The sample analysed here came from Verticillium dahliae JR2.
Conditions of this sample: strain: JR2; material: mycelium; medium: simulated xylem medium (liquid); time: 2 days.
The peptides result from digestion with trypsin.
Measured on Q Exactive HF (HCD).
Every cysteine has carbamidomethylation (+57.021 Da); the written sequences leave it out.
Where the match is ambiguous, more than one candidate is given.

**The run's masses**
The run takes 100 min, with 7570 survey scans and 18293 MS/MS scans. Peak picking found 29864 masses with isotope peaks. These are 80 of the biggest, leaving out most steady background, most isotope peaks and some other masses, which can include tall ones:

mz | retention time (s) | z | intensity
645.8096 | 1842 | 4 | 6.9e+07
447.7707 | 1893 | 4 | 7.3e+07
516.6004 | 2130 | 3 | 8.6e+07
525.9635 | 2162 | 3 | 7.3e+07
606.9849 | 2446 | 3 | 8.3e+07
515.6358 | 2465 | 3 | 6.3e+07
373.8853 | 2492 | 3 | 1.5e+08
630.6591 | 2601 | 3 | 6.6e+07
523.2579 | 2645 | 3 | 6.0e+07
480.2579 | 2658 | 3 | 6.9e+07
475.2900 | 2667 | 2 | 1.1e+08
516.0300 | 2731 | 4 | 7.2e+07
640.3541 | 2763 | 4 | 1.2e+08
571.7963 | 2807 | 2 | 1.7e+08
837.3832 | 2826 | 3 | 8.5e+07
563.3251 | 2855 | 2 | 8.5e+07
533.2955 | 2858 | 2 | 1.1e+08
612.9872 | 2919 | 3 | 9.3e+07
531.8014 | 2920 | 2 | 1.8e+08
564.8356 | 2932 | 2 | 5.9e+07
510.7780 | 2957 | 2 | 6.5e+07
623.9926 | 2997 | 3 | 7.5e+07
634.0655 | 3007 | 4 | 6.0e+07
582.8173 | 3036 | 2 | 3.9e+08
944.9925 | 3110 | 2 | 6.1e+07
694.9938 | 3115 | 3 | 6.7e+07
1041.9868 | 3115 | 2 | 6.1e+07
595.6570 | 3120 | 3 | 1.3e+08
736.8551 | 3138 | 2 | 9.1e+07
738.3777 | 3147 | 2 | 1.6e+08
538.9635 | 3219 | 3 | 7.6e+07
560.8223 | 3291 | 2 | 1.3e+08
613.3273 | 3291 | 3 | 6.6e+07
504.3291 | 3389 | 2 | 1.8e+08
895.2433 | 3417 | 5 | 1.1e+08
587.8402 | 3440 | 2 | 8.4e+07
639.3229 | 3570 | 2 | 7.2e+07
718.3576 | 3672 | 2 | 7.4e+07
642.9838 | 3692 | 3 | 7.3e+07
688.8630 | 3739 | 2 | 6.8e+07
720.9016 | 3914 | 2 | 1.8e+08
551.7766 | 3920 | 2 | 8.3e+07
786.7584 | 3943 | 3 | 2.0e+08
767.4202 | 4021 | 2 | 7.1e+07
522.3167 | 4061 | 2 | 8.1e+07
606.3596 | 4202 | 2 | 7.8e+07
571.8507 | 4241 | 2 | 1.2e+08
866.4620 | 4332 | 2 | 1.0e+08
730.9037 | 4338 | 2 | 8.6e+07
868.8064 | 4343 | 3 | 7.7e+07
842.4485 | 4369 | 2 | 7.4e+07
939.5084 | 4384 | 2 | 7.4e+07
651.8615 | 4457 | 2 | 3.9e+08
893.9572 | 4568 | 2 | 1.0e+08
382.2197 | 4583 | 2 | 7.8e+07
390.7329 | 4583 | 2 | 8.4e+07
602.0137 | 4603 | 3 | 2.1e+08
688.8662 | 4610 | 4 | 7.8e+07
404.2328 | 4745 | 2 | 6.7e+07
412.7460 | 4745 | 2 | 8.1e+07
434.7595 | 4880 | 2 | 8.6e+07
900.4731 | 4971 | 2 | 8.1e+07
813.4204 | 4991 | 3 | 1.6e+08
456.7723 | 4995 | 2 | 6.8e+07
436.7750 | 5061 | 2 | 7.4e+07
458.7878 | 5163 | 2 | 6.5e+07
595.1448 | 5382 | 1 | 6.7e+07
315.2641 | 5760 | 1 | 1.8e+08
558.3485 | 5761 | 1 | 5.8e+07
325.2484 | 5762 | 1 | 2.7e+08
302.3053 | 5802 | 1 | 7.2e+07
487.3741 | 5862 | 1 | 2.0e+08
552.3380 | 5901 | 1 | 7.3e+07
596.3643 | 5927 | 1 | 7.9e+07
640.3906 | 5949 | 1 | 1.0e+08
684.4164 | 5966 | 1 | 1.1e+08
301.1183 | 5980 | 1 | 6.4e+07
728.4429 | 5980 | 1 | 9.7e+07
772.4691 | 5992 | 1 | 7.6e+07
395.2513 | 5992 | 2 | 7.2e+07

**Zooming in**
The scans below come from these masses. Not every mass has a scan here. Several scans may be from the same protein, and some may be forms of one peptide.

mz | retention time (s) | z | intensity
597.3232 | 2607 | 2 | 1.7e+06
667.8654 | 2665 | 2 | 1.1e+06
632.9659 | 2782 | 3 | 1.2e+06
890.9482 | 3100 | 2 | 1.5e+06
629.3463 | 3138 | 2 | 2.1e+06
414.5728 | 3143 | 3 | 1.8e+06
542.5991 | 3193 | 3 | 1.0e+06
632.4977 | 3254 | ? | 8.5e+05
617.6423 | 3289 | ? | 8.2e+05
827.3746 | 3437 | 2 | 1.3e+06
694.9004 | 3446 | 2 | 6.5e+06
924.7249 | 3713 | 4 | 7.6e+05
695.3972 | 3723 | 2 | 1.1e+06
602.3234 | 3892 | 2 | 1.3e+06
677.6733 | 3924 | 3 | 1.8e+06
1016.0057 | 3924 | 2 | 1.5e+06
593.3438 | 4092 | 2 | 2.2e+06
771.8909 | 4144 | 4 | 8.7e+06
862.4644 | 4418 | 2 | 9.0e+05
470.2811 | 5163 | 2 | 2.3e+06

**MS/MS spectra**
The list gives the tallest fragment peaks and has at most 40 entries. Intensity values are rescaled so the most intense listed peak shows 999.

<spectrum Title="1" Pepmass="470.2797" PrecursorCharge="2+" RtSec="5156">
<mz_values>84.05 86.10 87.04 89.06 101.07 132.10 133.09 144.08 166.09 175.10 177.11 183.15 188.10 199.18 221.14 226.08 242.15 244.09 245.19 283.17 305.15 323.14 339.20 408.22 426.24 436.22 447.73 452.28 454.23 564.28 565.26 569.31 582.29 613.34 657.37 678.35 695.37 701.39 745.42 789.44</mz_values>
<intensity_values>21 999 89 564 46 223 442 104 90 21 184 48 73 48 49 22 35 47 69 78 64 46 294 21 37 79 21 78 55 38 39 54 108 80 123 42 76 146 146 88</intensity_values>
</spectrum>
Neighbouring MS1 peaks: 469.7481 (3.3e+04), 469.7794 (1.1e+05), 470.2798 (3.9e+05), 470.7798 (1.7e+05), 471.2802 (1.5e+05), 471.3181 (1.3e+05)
Possible sequences:
1. ENPLQLLL - 0.99
Protein: Acetyltransferase component of pyruvate dehydrogenase complex (BJF96_g5500, A0A366Q4P0)
Ions assigned: 84.05 imm E-H2O | 86.10 imm L/I | 101.07 imm Q | 132.10 y(1) | 226.08 b(2)-H2O | 244.09 b(2) | 245.19 y(2) | 323.14 b(3)-H2O | 339.20 internal PLQ | 426.24 a(4) | 436.22 b(4)-H2O | 454.23 b(4) | 564.28 b(5)-H2O | 565.26 b(5)-NH3 | 582.29 b(5) | 678.35 b(6)-NH3 | 695.37 b(6)

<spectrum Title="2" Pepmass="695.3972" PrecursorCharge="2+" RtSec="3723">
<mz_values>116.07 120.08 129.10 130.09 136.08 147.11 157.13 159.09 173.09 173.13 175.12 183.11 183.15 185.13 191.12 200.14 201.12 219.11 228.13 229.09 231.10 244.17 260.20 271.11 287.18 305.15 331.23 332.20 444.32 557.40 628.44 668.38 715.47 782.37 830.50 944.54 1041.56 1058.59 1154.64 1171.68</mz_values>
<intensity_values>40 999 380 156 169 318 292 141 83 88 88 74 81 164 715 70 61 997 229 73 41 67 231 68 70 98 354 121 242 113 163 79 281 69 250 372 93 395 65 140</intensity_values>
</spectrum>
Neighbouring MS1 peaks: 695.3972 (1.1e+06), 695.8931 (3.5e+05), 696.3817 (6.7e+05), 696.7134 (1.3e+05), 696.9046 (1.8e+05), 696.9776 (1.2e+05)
Possible sequences:
1. FALNNN(+0.98)SALLALK - 0.98
Protein: peptidylprolyl isomerase (BJF96_g7099, A0AA45AKI7)
Ions assigned: 120.08 imm F | 129.10 y(1)-H2O | 130.09 y(1)-NH3 | 147.11 y(1) | 157.13 internal AL-CO | 185.13 internal AL | 191.12 a(2) | 200.14 internal LN-CO | 219.11 b(2) | 228.13 internal LN | 229.09 internal NN | 260.20 y(2) | 331.23 y(3) | 332.20 b(3) | 444.32 y(4) | 557.40 y(5) | 628.44 y(6) | 715.47 y(7) | 830.50 y(8) | 944.54 y(9) | 1058.59 y(10) | 1154.64 y(11)-NH3 | 1171.68 y(11)

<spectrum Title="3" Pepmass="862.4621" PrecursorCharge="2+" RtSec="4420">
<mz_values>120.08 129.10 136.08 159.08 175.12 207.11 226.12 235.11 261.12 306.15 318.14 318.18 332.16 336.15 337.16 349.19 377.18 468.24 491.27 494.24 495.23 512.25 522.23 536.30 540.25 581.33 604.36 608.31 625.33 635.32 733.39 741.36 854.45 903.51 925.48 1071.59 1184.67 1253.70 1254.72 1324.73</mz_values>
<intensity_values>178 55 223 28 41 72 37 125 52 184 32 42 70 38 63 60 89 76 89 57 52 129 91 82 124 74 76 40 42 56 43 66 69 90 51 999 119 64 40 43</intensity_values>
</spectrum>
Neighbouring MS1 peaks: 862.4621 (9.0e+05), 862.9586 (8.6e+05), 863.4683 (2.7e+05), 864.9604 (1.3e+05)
Possible sequences:
1. YATGFIPAGLELCLAK - 0.99
Protein: Uncharacterized protein (BJF96_g8354, A0A2J8DDG2)
Ions assigned: 120.08 imm F | 129.10 y(1)-H2O | 136.08 imm Y | 159.08 internal TG | 207.11 a(2) | 226.12 internal PAG | 235.11 b(2) | 306.15 internal TGF | 318.14 b(3)-H2O | 318.18 internal GFI | 336.15 b(3) | 377.18 internal ATGF | 468.24 internal PAGLE | 491.27 y(4) | 512.25 a(5) | 522.23 b(5)-H2O | 536.30 y(10)²⁺ | 540.25 b(5) | 581.33 internal PAGLEL | 604.36 y(5) | 635.32 b(6)-H2O | 733.39 y(6) | 903.51 y(8) | 1071.59 y(10) | 1184.67 y(11)

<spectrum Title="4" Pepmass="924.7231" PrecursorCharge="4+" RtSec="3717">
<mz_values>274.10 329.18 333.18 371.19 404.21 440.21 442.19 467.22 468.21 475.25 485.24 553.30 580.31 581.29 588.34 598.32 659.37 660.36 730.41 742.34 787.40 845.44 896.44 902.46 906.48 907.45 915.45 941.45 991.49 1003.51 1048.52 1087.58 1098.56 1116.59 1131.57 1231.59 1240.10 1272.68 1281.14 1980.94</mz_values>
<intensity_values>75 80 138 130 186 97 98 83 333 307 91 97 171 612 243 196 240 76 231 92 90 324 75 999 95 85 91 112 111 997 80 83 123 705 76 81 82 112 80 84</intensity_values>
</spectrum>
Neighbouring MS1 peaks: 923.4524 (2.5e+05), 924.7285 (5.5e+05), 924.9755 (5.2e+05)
Possible sequences:
1. QLENLPTQN(+0.98)GDKPVKDAIIADCGVLTGDAALAADAK via the M+2 peak - 0.80
2. QLENLPTQNGDKPVKDAIIADCGVLTGDAALAADAK via the M+3 peak - 0.05
Protein: peptidylprolyl isomerase (BJF96_g7099, A0AA45AKI7)
Ions assigned for the first candidate: 274.10 internal TGD | 333.18 y(3) | 371.19 b(3) | 404.21 y(4) | 442.19 internal PTQN(+0.98) | 467.22 b(4)-H2O | 468.21 b(4)-NH3 | 475.25 y(5) | 485.24 b(4) | 580.31 b(5)-H2O | 581.29 b(5)-NH3 | 588.34 y(6) | 598.32 b(5) | 659.37 y(7) | 730.41 y(8) | 845.44 y(9) | 902.46 y(10) | 906.48 b(8)-H2O | 907.45 b(8)-NH3 | 1003.51 y(11) | 1116.59 y(12) | 1231.59 b(23)-NH3²⁺ | 1272.68 y(14) | 1281.14 b(24)-NH3²⁺

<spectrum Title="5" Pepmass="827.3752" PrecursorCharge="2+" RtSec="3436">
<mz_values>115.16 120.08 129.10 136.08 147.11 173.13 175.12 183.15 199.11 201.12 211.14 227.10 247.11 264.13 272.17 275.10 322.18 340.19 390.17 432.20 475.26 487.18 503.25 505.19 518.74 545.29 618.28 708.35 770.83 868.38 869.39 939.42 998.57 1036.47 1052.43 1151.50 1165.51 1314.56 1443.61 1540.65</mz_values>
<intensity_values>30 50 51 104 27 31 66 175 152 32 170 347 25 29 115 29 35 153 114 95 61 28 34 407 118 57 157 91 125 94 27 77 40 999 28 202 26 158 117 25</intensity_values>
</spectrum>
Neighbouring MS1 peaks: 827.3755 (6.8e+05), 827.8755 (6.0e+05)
Possible sequences:
1. LPEYDPACYLCPR - 0.99
Protein: Galactose-1-phosphate uridylyltransferase (BJF96_g3558, A0A2J8C859)
Ions assigned: 136.08 imm Y | 175.12 y(1) | 183.15 a(2) | 199.11 internal PE-CO | 211.14 b(2) | 227.10 internal PE | 272.17 y(2) | 322.18 b(3)-H2O | 340.19 b(3) | 390.17 internal PEY | 432.20 y(3) | 475.26 a(4) | 503.25 b(4) | 505.19 internal PEYD | 518.74 y(8)²⁺ | 545.29 y(4) | 618.28 b(5) | 708.35 y(5) | 770.83 y(12)²⁺ | 868.38 y(6) | 939.42 y(7) | 1036.47 y(8) | 1151.50 y(9) | 1314.56 y(10) | 1443.61 y(11) | 1540.65 y(12)

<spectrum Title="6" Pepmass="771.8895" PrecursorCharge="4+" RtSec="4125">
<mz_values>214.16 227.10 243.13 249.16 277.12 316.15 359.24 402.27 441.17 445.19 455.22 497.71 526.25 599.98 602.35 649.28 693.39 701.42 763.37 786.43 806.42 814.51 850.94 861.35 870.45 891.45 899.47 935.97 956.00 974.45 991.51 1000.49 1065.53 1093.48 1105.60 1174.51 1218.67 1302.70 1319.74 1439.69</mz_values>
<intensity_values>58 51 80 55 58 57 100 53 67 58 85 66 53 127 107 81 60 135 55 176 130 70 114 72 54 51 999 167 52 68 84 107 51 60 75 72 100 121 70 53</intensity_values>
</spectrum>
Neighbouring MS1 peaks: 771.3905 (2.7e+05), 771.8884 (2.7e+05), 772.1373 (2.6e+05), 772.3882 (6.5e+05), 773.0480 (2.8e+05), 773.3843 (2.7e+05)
Possible sequences:
1. YLNEEPDLEALPEADRPAFQAQLDALR - 0.90
Protein: peptidylprolyl isomerase (BJF96_g7099, A0AA45AKI7)
Ions assigned: 227.10 internal EP | 243.13 internal LE | 249.16 a(2) | 359.24 y(3) | 455.22 internal EPDL | 526.25 internal PDLEA | 599.98 y(16)³⁺ | 649.28 b(5) | 693.39 y(12)²⁺ | 786.43 y(14)²⁺ | 850.94 y(15)²⁺ | 861.35 b(7) | 899.47 y(16)²⁺ | 956.00 y(17)²⁺ | 974.45 b(8) | 991.51 y(18)²⁺ | 1174.51 b(10)

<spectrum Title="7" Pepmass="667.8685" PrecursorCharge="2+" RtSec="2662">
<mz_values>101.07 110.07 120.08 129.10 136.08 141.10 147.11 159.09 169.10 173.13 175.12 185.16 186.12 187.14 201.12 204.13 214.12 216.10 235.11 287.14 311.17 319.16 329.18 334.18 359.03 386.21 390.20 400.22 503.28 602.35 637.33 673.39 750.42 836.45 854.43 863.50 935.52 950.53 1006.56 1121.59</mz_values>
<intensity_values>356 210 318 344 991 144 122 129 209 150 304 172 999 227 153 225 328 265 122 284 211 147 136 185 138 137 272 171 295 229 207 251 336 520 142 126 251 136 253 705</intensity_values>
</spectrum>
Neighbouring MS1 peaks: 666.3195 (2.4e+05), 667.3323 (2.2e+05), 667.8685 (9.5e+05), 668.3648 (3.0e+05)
Possible sequences:
1. ISQAVYAVIADGK - 0.99
Protein: Isocitrate dehydrogenase [NAD] subunit 1, mitochondrial (BJF96_g6384, A0A2J8BZZ0)
Ions assigned: 101.07 imm Q | 129.10 y(1)-H2O | 136.08 imm Y | 147.11 y(1) | 173.13 a(2) | 186.12 y(2)-H2O | 201.12 b(2) | 204.13 y(2) | 216.10 internal SQ | 235.11 internal YA | 287.14 internal SQA | 311.17 b(3)-H2O | 319.16 y(3) | 329.18 b(3) | 334.18 internal AVY | 386.21 internal SQAV | 390.20 y(4) | 400.22 b(4) | 503.28 y(5) | 602.35 y(6) | 673.39 y(7) | 836.45 y(8) | 935.52 y(9) | 1006.56 y(10)

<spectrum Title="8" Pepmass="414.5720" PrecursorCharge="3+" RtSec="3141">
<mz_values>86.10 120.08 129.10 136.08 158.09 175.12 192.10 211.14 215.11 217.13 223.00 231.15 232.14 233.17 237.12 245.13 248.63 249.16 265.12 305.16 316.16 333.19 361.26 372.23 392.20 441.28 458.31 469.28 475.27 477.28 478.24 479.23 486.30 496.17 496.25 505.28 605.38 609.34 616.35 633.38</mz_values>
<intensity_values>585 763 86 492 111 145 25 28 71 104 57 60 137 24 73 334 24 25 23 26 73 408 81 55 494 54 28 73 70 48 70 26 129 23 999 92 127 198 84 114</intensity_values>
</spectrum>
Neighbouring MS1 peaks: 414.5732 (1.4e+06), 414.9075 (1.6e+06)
Possible sequences:
1. KLPFFIYTGR - 0.99
Protein: Tryptophan--tRNA ligase, cytoplasmic (BJF96_g5397, A0AA45ALC2)
Ions assigned: 86.10 imm L/I | 120.08 imm F | 136.08 imm Y | 158.09 y(1)-NH3 | 175.12 y(1) | 211.14 internal LP | 215.11 y(2)-NH3 | 217.13 internal PF-CO | 232.14 y(2) | 237.12 internal YT-CO | 245.13 internal PF | 248.63 y(4)²⁺ | 265.12 internal YT | 316.16 y(3)-NH3 | 333.19 y(3) | 392.20 internal PFF | 458.31 a(4) | 469.28 b(4)-NH3 | 478.24 y(4)-H2O | 479.23 y(4)-NH3 | 486.30 b(4) | 496.25 y(4) | 505.28 internal LPFF | 605.38 a(5) | 609.34 y(5) | 616.35 b(5)-NH3 | 633.38 b(5)

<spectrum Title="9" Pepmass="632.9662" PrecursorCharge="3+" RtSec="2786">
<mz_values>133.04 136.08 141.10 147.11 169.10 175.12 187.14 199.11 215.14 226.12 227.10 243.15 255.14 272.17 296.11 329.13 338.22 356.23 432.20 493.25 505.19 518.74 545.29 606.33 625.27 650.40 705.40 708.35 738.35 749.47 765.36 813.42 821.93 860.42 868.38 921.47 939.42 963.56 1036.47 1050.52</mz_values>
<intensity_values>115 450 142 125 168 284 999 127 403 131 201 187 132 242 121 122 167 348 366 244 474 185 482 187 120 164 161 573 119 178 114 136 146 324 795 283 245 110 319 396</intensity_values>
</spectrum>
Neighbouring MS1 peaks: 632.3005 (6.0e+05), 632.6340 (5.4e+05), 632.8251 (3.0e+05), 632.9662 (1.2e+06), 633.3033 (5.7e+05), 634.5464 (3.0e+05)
Possible sequences:
1. NKLPEYDPACYLCPR via the M+1 peak - 0.99
Protein: Galactose-1-phosphate uridylyltransferase (BJF96_g3558, A0A2J8C859)
Ions assigned: 133.04 imm C(cam) | 136.08 imm Y | 141.10 internal PA-CO | 169.10 internal PA | 175.12 y(1) | 199.11 internal PE-CO | 226.12 b(2)-NH3 | 227.10 internal PE | 243.15 b(2) | 255.14 y(2)-NH3 | 272.17 y(2) | 329.13 internal PAC | 338.22 b(3)-H2O | 356.23 b(3) | 432.20 y(3) | 505.19 internal PEYD | 518.74 y(8)²⁺ | 545.29 y(4) | 708.35 y(5) | 860.42 b(7) | 868.38 y(6) | 939.42 y(7) | 1036.47 y(8)

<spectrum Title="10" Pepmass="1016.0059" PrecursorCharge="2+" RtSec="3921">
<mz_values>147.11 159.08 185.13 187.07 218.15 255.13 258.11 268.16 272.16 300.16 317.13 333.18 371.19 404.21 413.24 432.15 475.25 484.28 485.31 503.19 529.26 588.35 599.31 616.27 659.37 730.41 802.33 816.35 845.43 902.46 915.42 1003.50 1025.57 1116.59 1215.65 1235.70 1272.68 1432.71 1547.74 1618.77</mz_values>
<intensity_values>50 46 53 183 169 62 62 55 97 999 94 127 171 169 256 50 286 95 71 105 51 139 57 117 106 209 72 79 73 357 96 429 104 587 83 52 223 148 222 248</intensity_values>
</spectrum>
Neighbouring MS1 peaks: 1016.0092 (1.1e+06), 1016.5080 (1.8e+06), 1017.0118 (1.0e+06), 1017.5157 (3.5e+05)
Possible sequences:
1. DAIIADCGVLTGDAALAADAK - 0.99
Protein: peptidylprolyl isomerase (BJF96_g7099, A0AA45AKI7)
Ions assigned: 147.11 y(1) | 159.08 a(2) | 185.13 internal AI | 187.07 b(2) | 218.15 y(2) | 258.11 internal DAA | 272.16 a(3) | 300.16 b(3) | 317.13 internal CGV | 333.18 y(3) | 371.19 internal DAAL | 404.21 y(4) | 413.24 b(4) | 432.15 internal DCGV | 475.25 y(5) | 484.28 b(5) | 599.31 b(6) | 659.37 y(7) | 730.41 y(8) | 816.35 b(8) | 845.43 y(9) | 902.46 y(10) | 915.42 b(9) | 1003.50 y(11) | 1116.59 y(12) | 1215.65 y(13) | 1272.68 y(14) | 1432.71 y(15) | 1547.74 y(16) | 1618.77 y(17)

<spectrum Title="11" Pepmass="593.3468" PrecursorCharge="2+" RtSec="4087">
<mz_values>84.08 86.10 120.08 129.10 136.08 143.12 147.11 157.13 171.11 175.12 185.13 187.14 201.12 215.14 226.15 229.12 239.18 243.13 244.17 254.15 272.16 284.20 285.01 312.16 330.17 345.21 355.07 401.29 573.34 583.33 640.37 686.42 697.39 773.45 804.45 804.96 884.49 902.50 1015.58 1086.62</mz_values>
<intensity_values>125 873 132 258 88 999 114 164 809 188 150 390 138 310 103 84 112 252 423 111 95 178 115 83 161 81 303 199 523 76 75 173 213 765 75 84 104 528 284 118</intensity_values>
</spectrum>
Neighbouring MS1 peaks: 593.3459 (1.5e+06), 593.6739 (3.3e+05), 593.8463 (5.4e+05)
Possible sequences:
1. VALESLGDLLR - 0.99
Protein: Calmodulin (BJF96_g8368, A0A2J8DTS5)
Ions assigned: 86.10 imm L/I | 143.12 a(2) | 157.13 internal AL-CO | 171.11 b(2) | 175.12 y(1) | 185.13 internal AL | 201.12 internal SL | 215.14 internal LE-CO | 229.12 internal DL | 243.13 internal LE | 284.20 b(3) | 312.16 internal LES-H2O | 330.17 internal LES | 401.29 y(3) | 573.34 y(5) | 686.42 y(6) | 773.45 y(7) | 884.49 y(8)-H2O | 902.50 y(8) | 1015.58 y(9) | 1086.62 y(10)

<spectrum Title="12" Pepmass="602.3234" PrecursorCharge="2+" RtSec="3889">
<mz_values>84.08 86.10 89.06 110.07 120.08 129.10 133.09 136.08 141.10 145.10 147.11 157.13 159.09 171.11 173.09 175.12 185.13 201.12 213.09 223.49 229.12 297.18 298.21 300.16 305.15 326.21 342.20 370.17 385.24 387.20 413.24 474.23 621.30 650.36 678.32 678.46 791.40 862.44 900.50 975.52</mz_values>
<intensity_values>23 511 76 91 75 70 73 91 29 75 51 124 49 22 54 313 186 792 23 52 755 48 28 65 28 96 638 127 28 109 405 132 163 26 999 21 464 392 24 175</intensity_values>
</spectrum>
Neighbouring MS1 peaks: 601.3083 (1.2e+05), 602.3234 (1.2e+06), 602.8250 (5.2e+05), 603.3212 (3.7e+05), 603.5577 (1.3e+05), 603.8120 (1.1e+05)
Possible sequences:
1. DILAIGFSPDR - 0.99
Protein: Tryptophan--tRNA ligase, cytoplasmic (BJF96_g5397, A0AA45ALC2)
Ions assigned: 86.10 imm L/I | 120.08 imm F | 157.13 internal LA-CO | 171.11 internal IG | 175.12 y(1) | 185.13 internal LA | 201.12 a(2) | 213.09 internal PD | 229.12 b(2) | 298.21 internal ILA | 342.20 b(3) | 370.17 y(3)-NH3 | 385.24 a(4) | 387.20 y(3) | 413.24 b(4) | 474.23 y(4) | 621.30 y(5) | 678.32 y(6) | 791.40 y(7) | 862.44 y(8) | 975.52 y(9)

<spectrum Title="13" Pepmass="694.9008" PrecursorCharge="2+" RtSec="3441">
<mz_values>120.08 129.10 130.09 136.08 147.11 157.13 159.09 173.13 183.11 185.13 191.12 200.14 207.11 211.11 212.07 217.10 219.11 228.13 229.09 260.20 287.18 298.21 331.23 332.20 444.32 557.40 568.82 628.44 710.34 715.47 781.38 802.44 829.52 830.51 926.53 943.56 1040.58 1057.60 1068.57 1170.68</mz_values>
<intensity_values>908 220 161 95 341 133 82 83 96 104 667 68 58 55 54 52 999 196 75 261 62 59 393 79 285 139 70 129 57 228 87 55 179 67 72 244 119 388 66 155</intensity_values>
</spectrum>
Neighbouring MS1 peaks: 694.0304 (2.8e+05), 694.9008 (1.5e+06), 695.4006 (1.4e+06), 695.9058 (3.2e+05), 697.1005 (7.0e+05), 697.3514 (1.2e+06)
Relative to scan 2, this peptide measures about 0.99 Da lighter. Shared peaks include scan 2's b(3), y(1), y(2), y(3), y(4), y(5), y(6) and y(7). Shifted by that mass: scan 2's y(8) to 829.52, y(9) to 943.56, y(10) to 1057.60, y(11) to 1170.68.
Possible sequences:
1. FALNNNSALLALK - 0.99
Protein: peptidylprolyl isomerase (BJF96_g7099, A0AA45AKI7)
Ions assigned: 120.08 imm F | 129.10 y(1)-H2O | 130.09 y(1)-NH3 | 147.11 y(1) | 157.13 internal AL-CO | 185.13 internal AL | 191.12 a(2) | 200.14 internal LN-CO | 219.11 b(2) | 228.13 internal LN | 229.09 internal NN | 260.20 y(2) | 298.21 internal ALL | 331.23 y(3) | 332.20 b(3) | 444.32 y(4) | 557.40 y(5) | 628.44 y(6) | 715.47 y(7) | 829.52 y(8) | 926.53 y(9)-NH3 | 943.56 y(9) | 1040.58 y(10)-NH3 | 1057.60 y(10) | 1170.68 y(11)

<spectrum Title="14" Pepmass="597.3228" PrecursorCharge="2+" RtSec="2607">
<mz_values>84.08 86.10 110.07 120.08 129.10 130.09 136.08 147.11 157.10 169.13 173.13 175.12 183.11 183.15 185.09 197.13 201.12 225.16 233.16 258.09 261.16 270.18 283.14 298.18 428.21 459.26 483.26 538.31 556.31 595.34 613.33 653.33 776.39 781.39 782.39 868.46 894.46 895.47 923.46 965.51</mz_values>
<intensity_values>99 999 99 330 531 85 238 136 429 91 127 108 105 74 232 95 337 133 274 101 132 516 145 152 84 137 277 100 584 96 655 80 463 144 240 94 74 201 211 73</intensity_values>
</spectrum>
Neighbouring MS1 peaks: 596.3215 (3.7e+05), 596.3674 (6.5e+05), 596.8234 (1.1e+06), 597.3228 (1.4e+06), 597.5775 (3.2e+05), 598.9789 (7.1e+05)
Possible sequences:
1. EVPCIYTAIK - 0.45
Protein: Uncharacterized protein (BJF96_g8354, A0A2J8DDG2), if the peptide is right
Ions assigned: 84.08 imm K-NH3 | 86.10 imm L/I | 129.10 y(1)-H2O | 130.09 y(1)-NH3 | 136.08 imm Y | 147.11 y(1) | 201.12 a(2) | 298.18 y(5)²⁺ | 483.26 y(8)²⁺ | 595.34 y(5) | 868.46 y(7) | 965.51 y(8)

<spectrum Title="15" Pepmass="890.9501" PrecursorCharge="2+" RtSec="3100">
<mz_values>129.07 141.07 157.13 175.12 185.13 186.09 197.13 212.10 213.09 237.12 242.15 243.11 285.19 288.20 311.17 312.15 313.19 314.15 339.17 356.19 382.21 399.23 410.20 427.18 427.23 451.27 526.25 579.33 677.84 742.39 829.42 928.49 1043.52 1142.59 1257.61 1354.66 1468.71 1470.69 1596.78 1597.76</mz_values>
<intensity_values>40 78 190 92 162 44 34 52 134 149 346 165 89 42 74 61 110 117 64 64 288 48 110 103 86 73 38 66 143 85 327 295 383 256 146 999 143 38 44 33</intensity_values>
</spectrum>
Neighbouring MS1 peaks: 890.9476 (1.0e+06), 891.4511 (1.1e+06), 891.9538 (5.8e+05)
Possible sequences:
1. ALGANPDVDVSYQYLR - 0.99
Protein: Tryptophan--tRNA ligase, cytoplasmic (BJF96_g5397, A0AA45ALC2)
Ions assigned: 129.07 internal GA | 157.13 a(2) | 175.12 y(1) | 185.13 b(2) | 186.09 internal AN | 212.10 internal NP | 213.09 internal PD | 242.15 b(3) | 243.11 internal GAN | 285.19 a(4) | 288.20 y(2) | 312.15 internal PDV | 313.19 b(4) | 356.19 internal LGAN | 399.23 a(5) | 410.20 b(5)-NH3 | 427.18 internal PDVD | 427.23 b(5) | 451.27 y(3) | 526.25 internal PDVDV | 579.33 y(4) | 677.84 y(11)²⁺ | 742.39 y(5) | 829.42 y(6) | 928.49 y(7) | 1043.52 y(8) | 1142.59 y(9) | 1257.61 y(10) | 1354.66 y(11) | 1468.71 y(12) | 1596.78 y(14)

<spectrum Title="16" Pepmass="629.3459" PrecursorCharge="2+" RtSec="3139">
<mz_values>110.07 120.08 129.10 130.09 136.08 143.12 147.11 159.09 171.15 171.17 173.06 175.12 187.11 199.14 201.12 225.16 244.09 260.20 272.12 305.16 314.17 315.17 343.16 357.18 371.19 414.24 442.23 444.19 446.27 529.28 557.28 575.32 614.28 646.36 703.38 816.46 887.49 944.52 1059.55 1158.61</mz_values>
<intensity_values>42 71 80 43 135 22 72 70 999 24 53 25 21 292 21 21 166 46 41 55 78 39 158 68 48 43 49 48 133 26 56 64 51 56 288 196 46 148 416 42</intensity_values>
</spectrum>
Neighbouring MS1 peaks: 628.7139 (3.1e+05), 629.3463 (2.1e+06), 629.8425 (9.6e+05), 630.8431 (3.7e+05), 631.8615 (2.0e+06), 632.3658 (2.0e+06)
Possible sequences:
1. VVDGAIGAEWLK - 0.99
Protein: Acetyltransferase component of pyruvate dehydrogenase complex (BJF96_g5500, A0A366Q4P0)
Ions assigned: 129.10 y(1)-H2O | 130.09 y(1)-NH3 | 147.11 y(1) | 159.09 imm W | 171.15 a(2) | 173.06 internal DG | 199.14 b(2) | 244.09 internal DGA | 260.20 y(2) | 272.12 internal VDG | 314.17 b(3) | 343.16 internal VDGA | 357.18 internal DGAI | 371.19 b(4) | 414.24 a(5) | 442.23 b(5) | 444.19 internal GAEW | 446.27 y(3) | 575.32 y(4) | 646.36 y(5) | 703.38 y(6) | 816.46 y(7) | 887.49 y(8) | 944.52 y(9) | 1059.55 y(10) | 1158.61 y(11)

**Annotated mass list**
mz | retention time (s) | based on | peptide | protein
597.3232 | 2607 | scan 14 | EVPCIYTAIK (only a guess) | Uncharacterized protein (A0A2J8DDG2), if the peptide is right
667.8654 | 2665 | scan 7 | ISQAVYAVIADGK | Isocitrate dehydrogenase [NAD] subunit 1, mitochondrial (A0A2J8BZZ0)
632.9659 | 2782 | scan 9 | NKLPEYDPACYLCPR via the M+1 peak | Galactose-1-phosphate uridylyltransferase (A0A2J8C859)
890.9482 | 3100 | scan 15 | ALGANPDVDVSYQYLR | Tryptophan--tRNA ligase, cytoplasmic (A0AA45ALC2)
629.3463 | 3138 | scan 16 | VVDGAIGAEWLK | Acetyltransferase component of pyruvate dehydrogenase complex (A0A366Q4P0)
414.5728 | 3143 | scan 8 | KLPFFIYTGR | Tryptophan--tRNA ligase, cytoplasmic (A0AA45ALC2)
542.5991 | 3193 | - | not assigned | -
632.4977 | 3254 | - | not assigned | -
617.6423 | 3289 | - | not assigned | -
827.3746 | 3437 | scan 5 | LPEYDPACYLCPR | Galactose-1-phosphate uridylyltransferase (A0A2J8C859)
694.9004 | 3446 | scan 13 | FALNNNSALLALK | peptidylprolyl isomerase (A0AA45AKI7)
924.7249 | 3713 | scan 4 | QLENLPTQN(+0.98)GDKPVKDAIIADCGVLTGDAALAADAK via the M+2 peak (uncertain) | peptidylprolyl isomerase (A0AA45AKI7)
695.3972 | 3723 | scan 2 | FALNNN(+0.98)SALLALK | peptidylprolyl isomerase (A0AA45AKI7)
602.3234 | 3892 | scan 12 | DILAIGFSPDR | Tryptophan--tRNA ligase, cytoplasmic (A0AA45ALC2)
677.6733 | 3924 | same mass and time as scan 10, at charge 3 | DAIIADCGVLTGDAALAADAK | peptidylprolyl isomerase (A0AA45AKI7)
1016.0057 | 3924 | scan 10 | DAIIADCGVLTGDAALAADAK | peptidylprolyl isomerase (A0AA45AKI7)
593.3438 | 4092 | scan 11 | VALESLGDLLR | Calmodulin (A0A2J8DTS5)
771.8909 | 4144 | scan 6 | YLNEEPDLEALPEADRPAFQAQLDALR | peptidylprolyl isomerase (A0AA45AKI7)
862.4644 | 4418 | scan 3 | YATGFIPAGLELCLAK | Uncharacterized protein (A0A2J8DDG2)
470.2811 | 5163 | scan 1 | ENPLQLLL | Acetyltransferase component of pyruvate dehydrogenase complex (A0A366Q4P0)

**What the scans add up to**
- Scans 1 and 16: 2 peptides of Acetyltransferase component of pyruvate dehydrogenase complex (BJF96_g5500, A0A366Q4P0). These scans cover residues 433-444 and 451-458 of its 458 residues.
- Scans 2, 4, 6, 10 and 13: 4 peptides of peptidylprolyl isomerase (BJF96_g7099, A0AA45AKI7). These scans cover residues 160-195 and 253-292 of its 386 residues.
- Scans 5 and 9: 2 peptides of Galactose-1-phosphate uridylyltransferase (BJF96_g3558, A0A2J8C859). These scans cover residues 43-57 of its 385 residues.
- Scans 8, 12 and 15: 3 peptides of Tryptophan--tRNA ligase, cytoplasmic (BJF96_g5397, A0AA45ALC2). These scans cover residues 102-111, 171-181 and 341-356 of its 496 residues.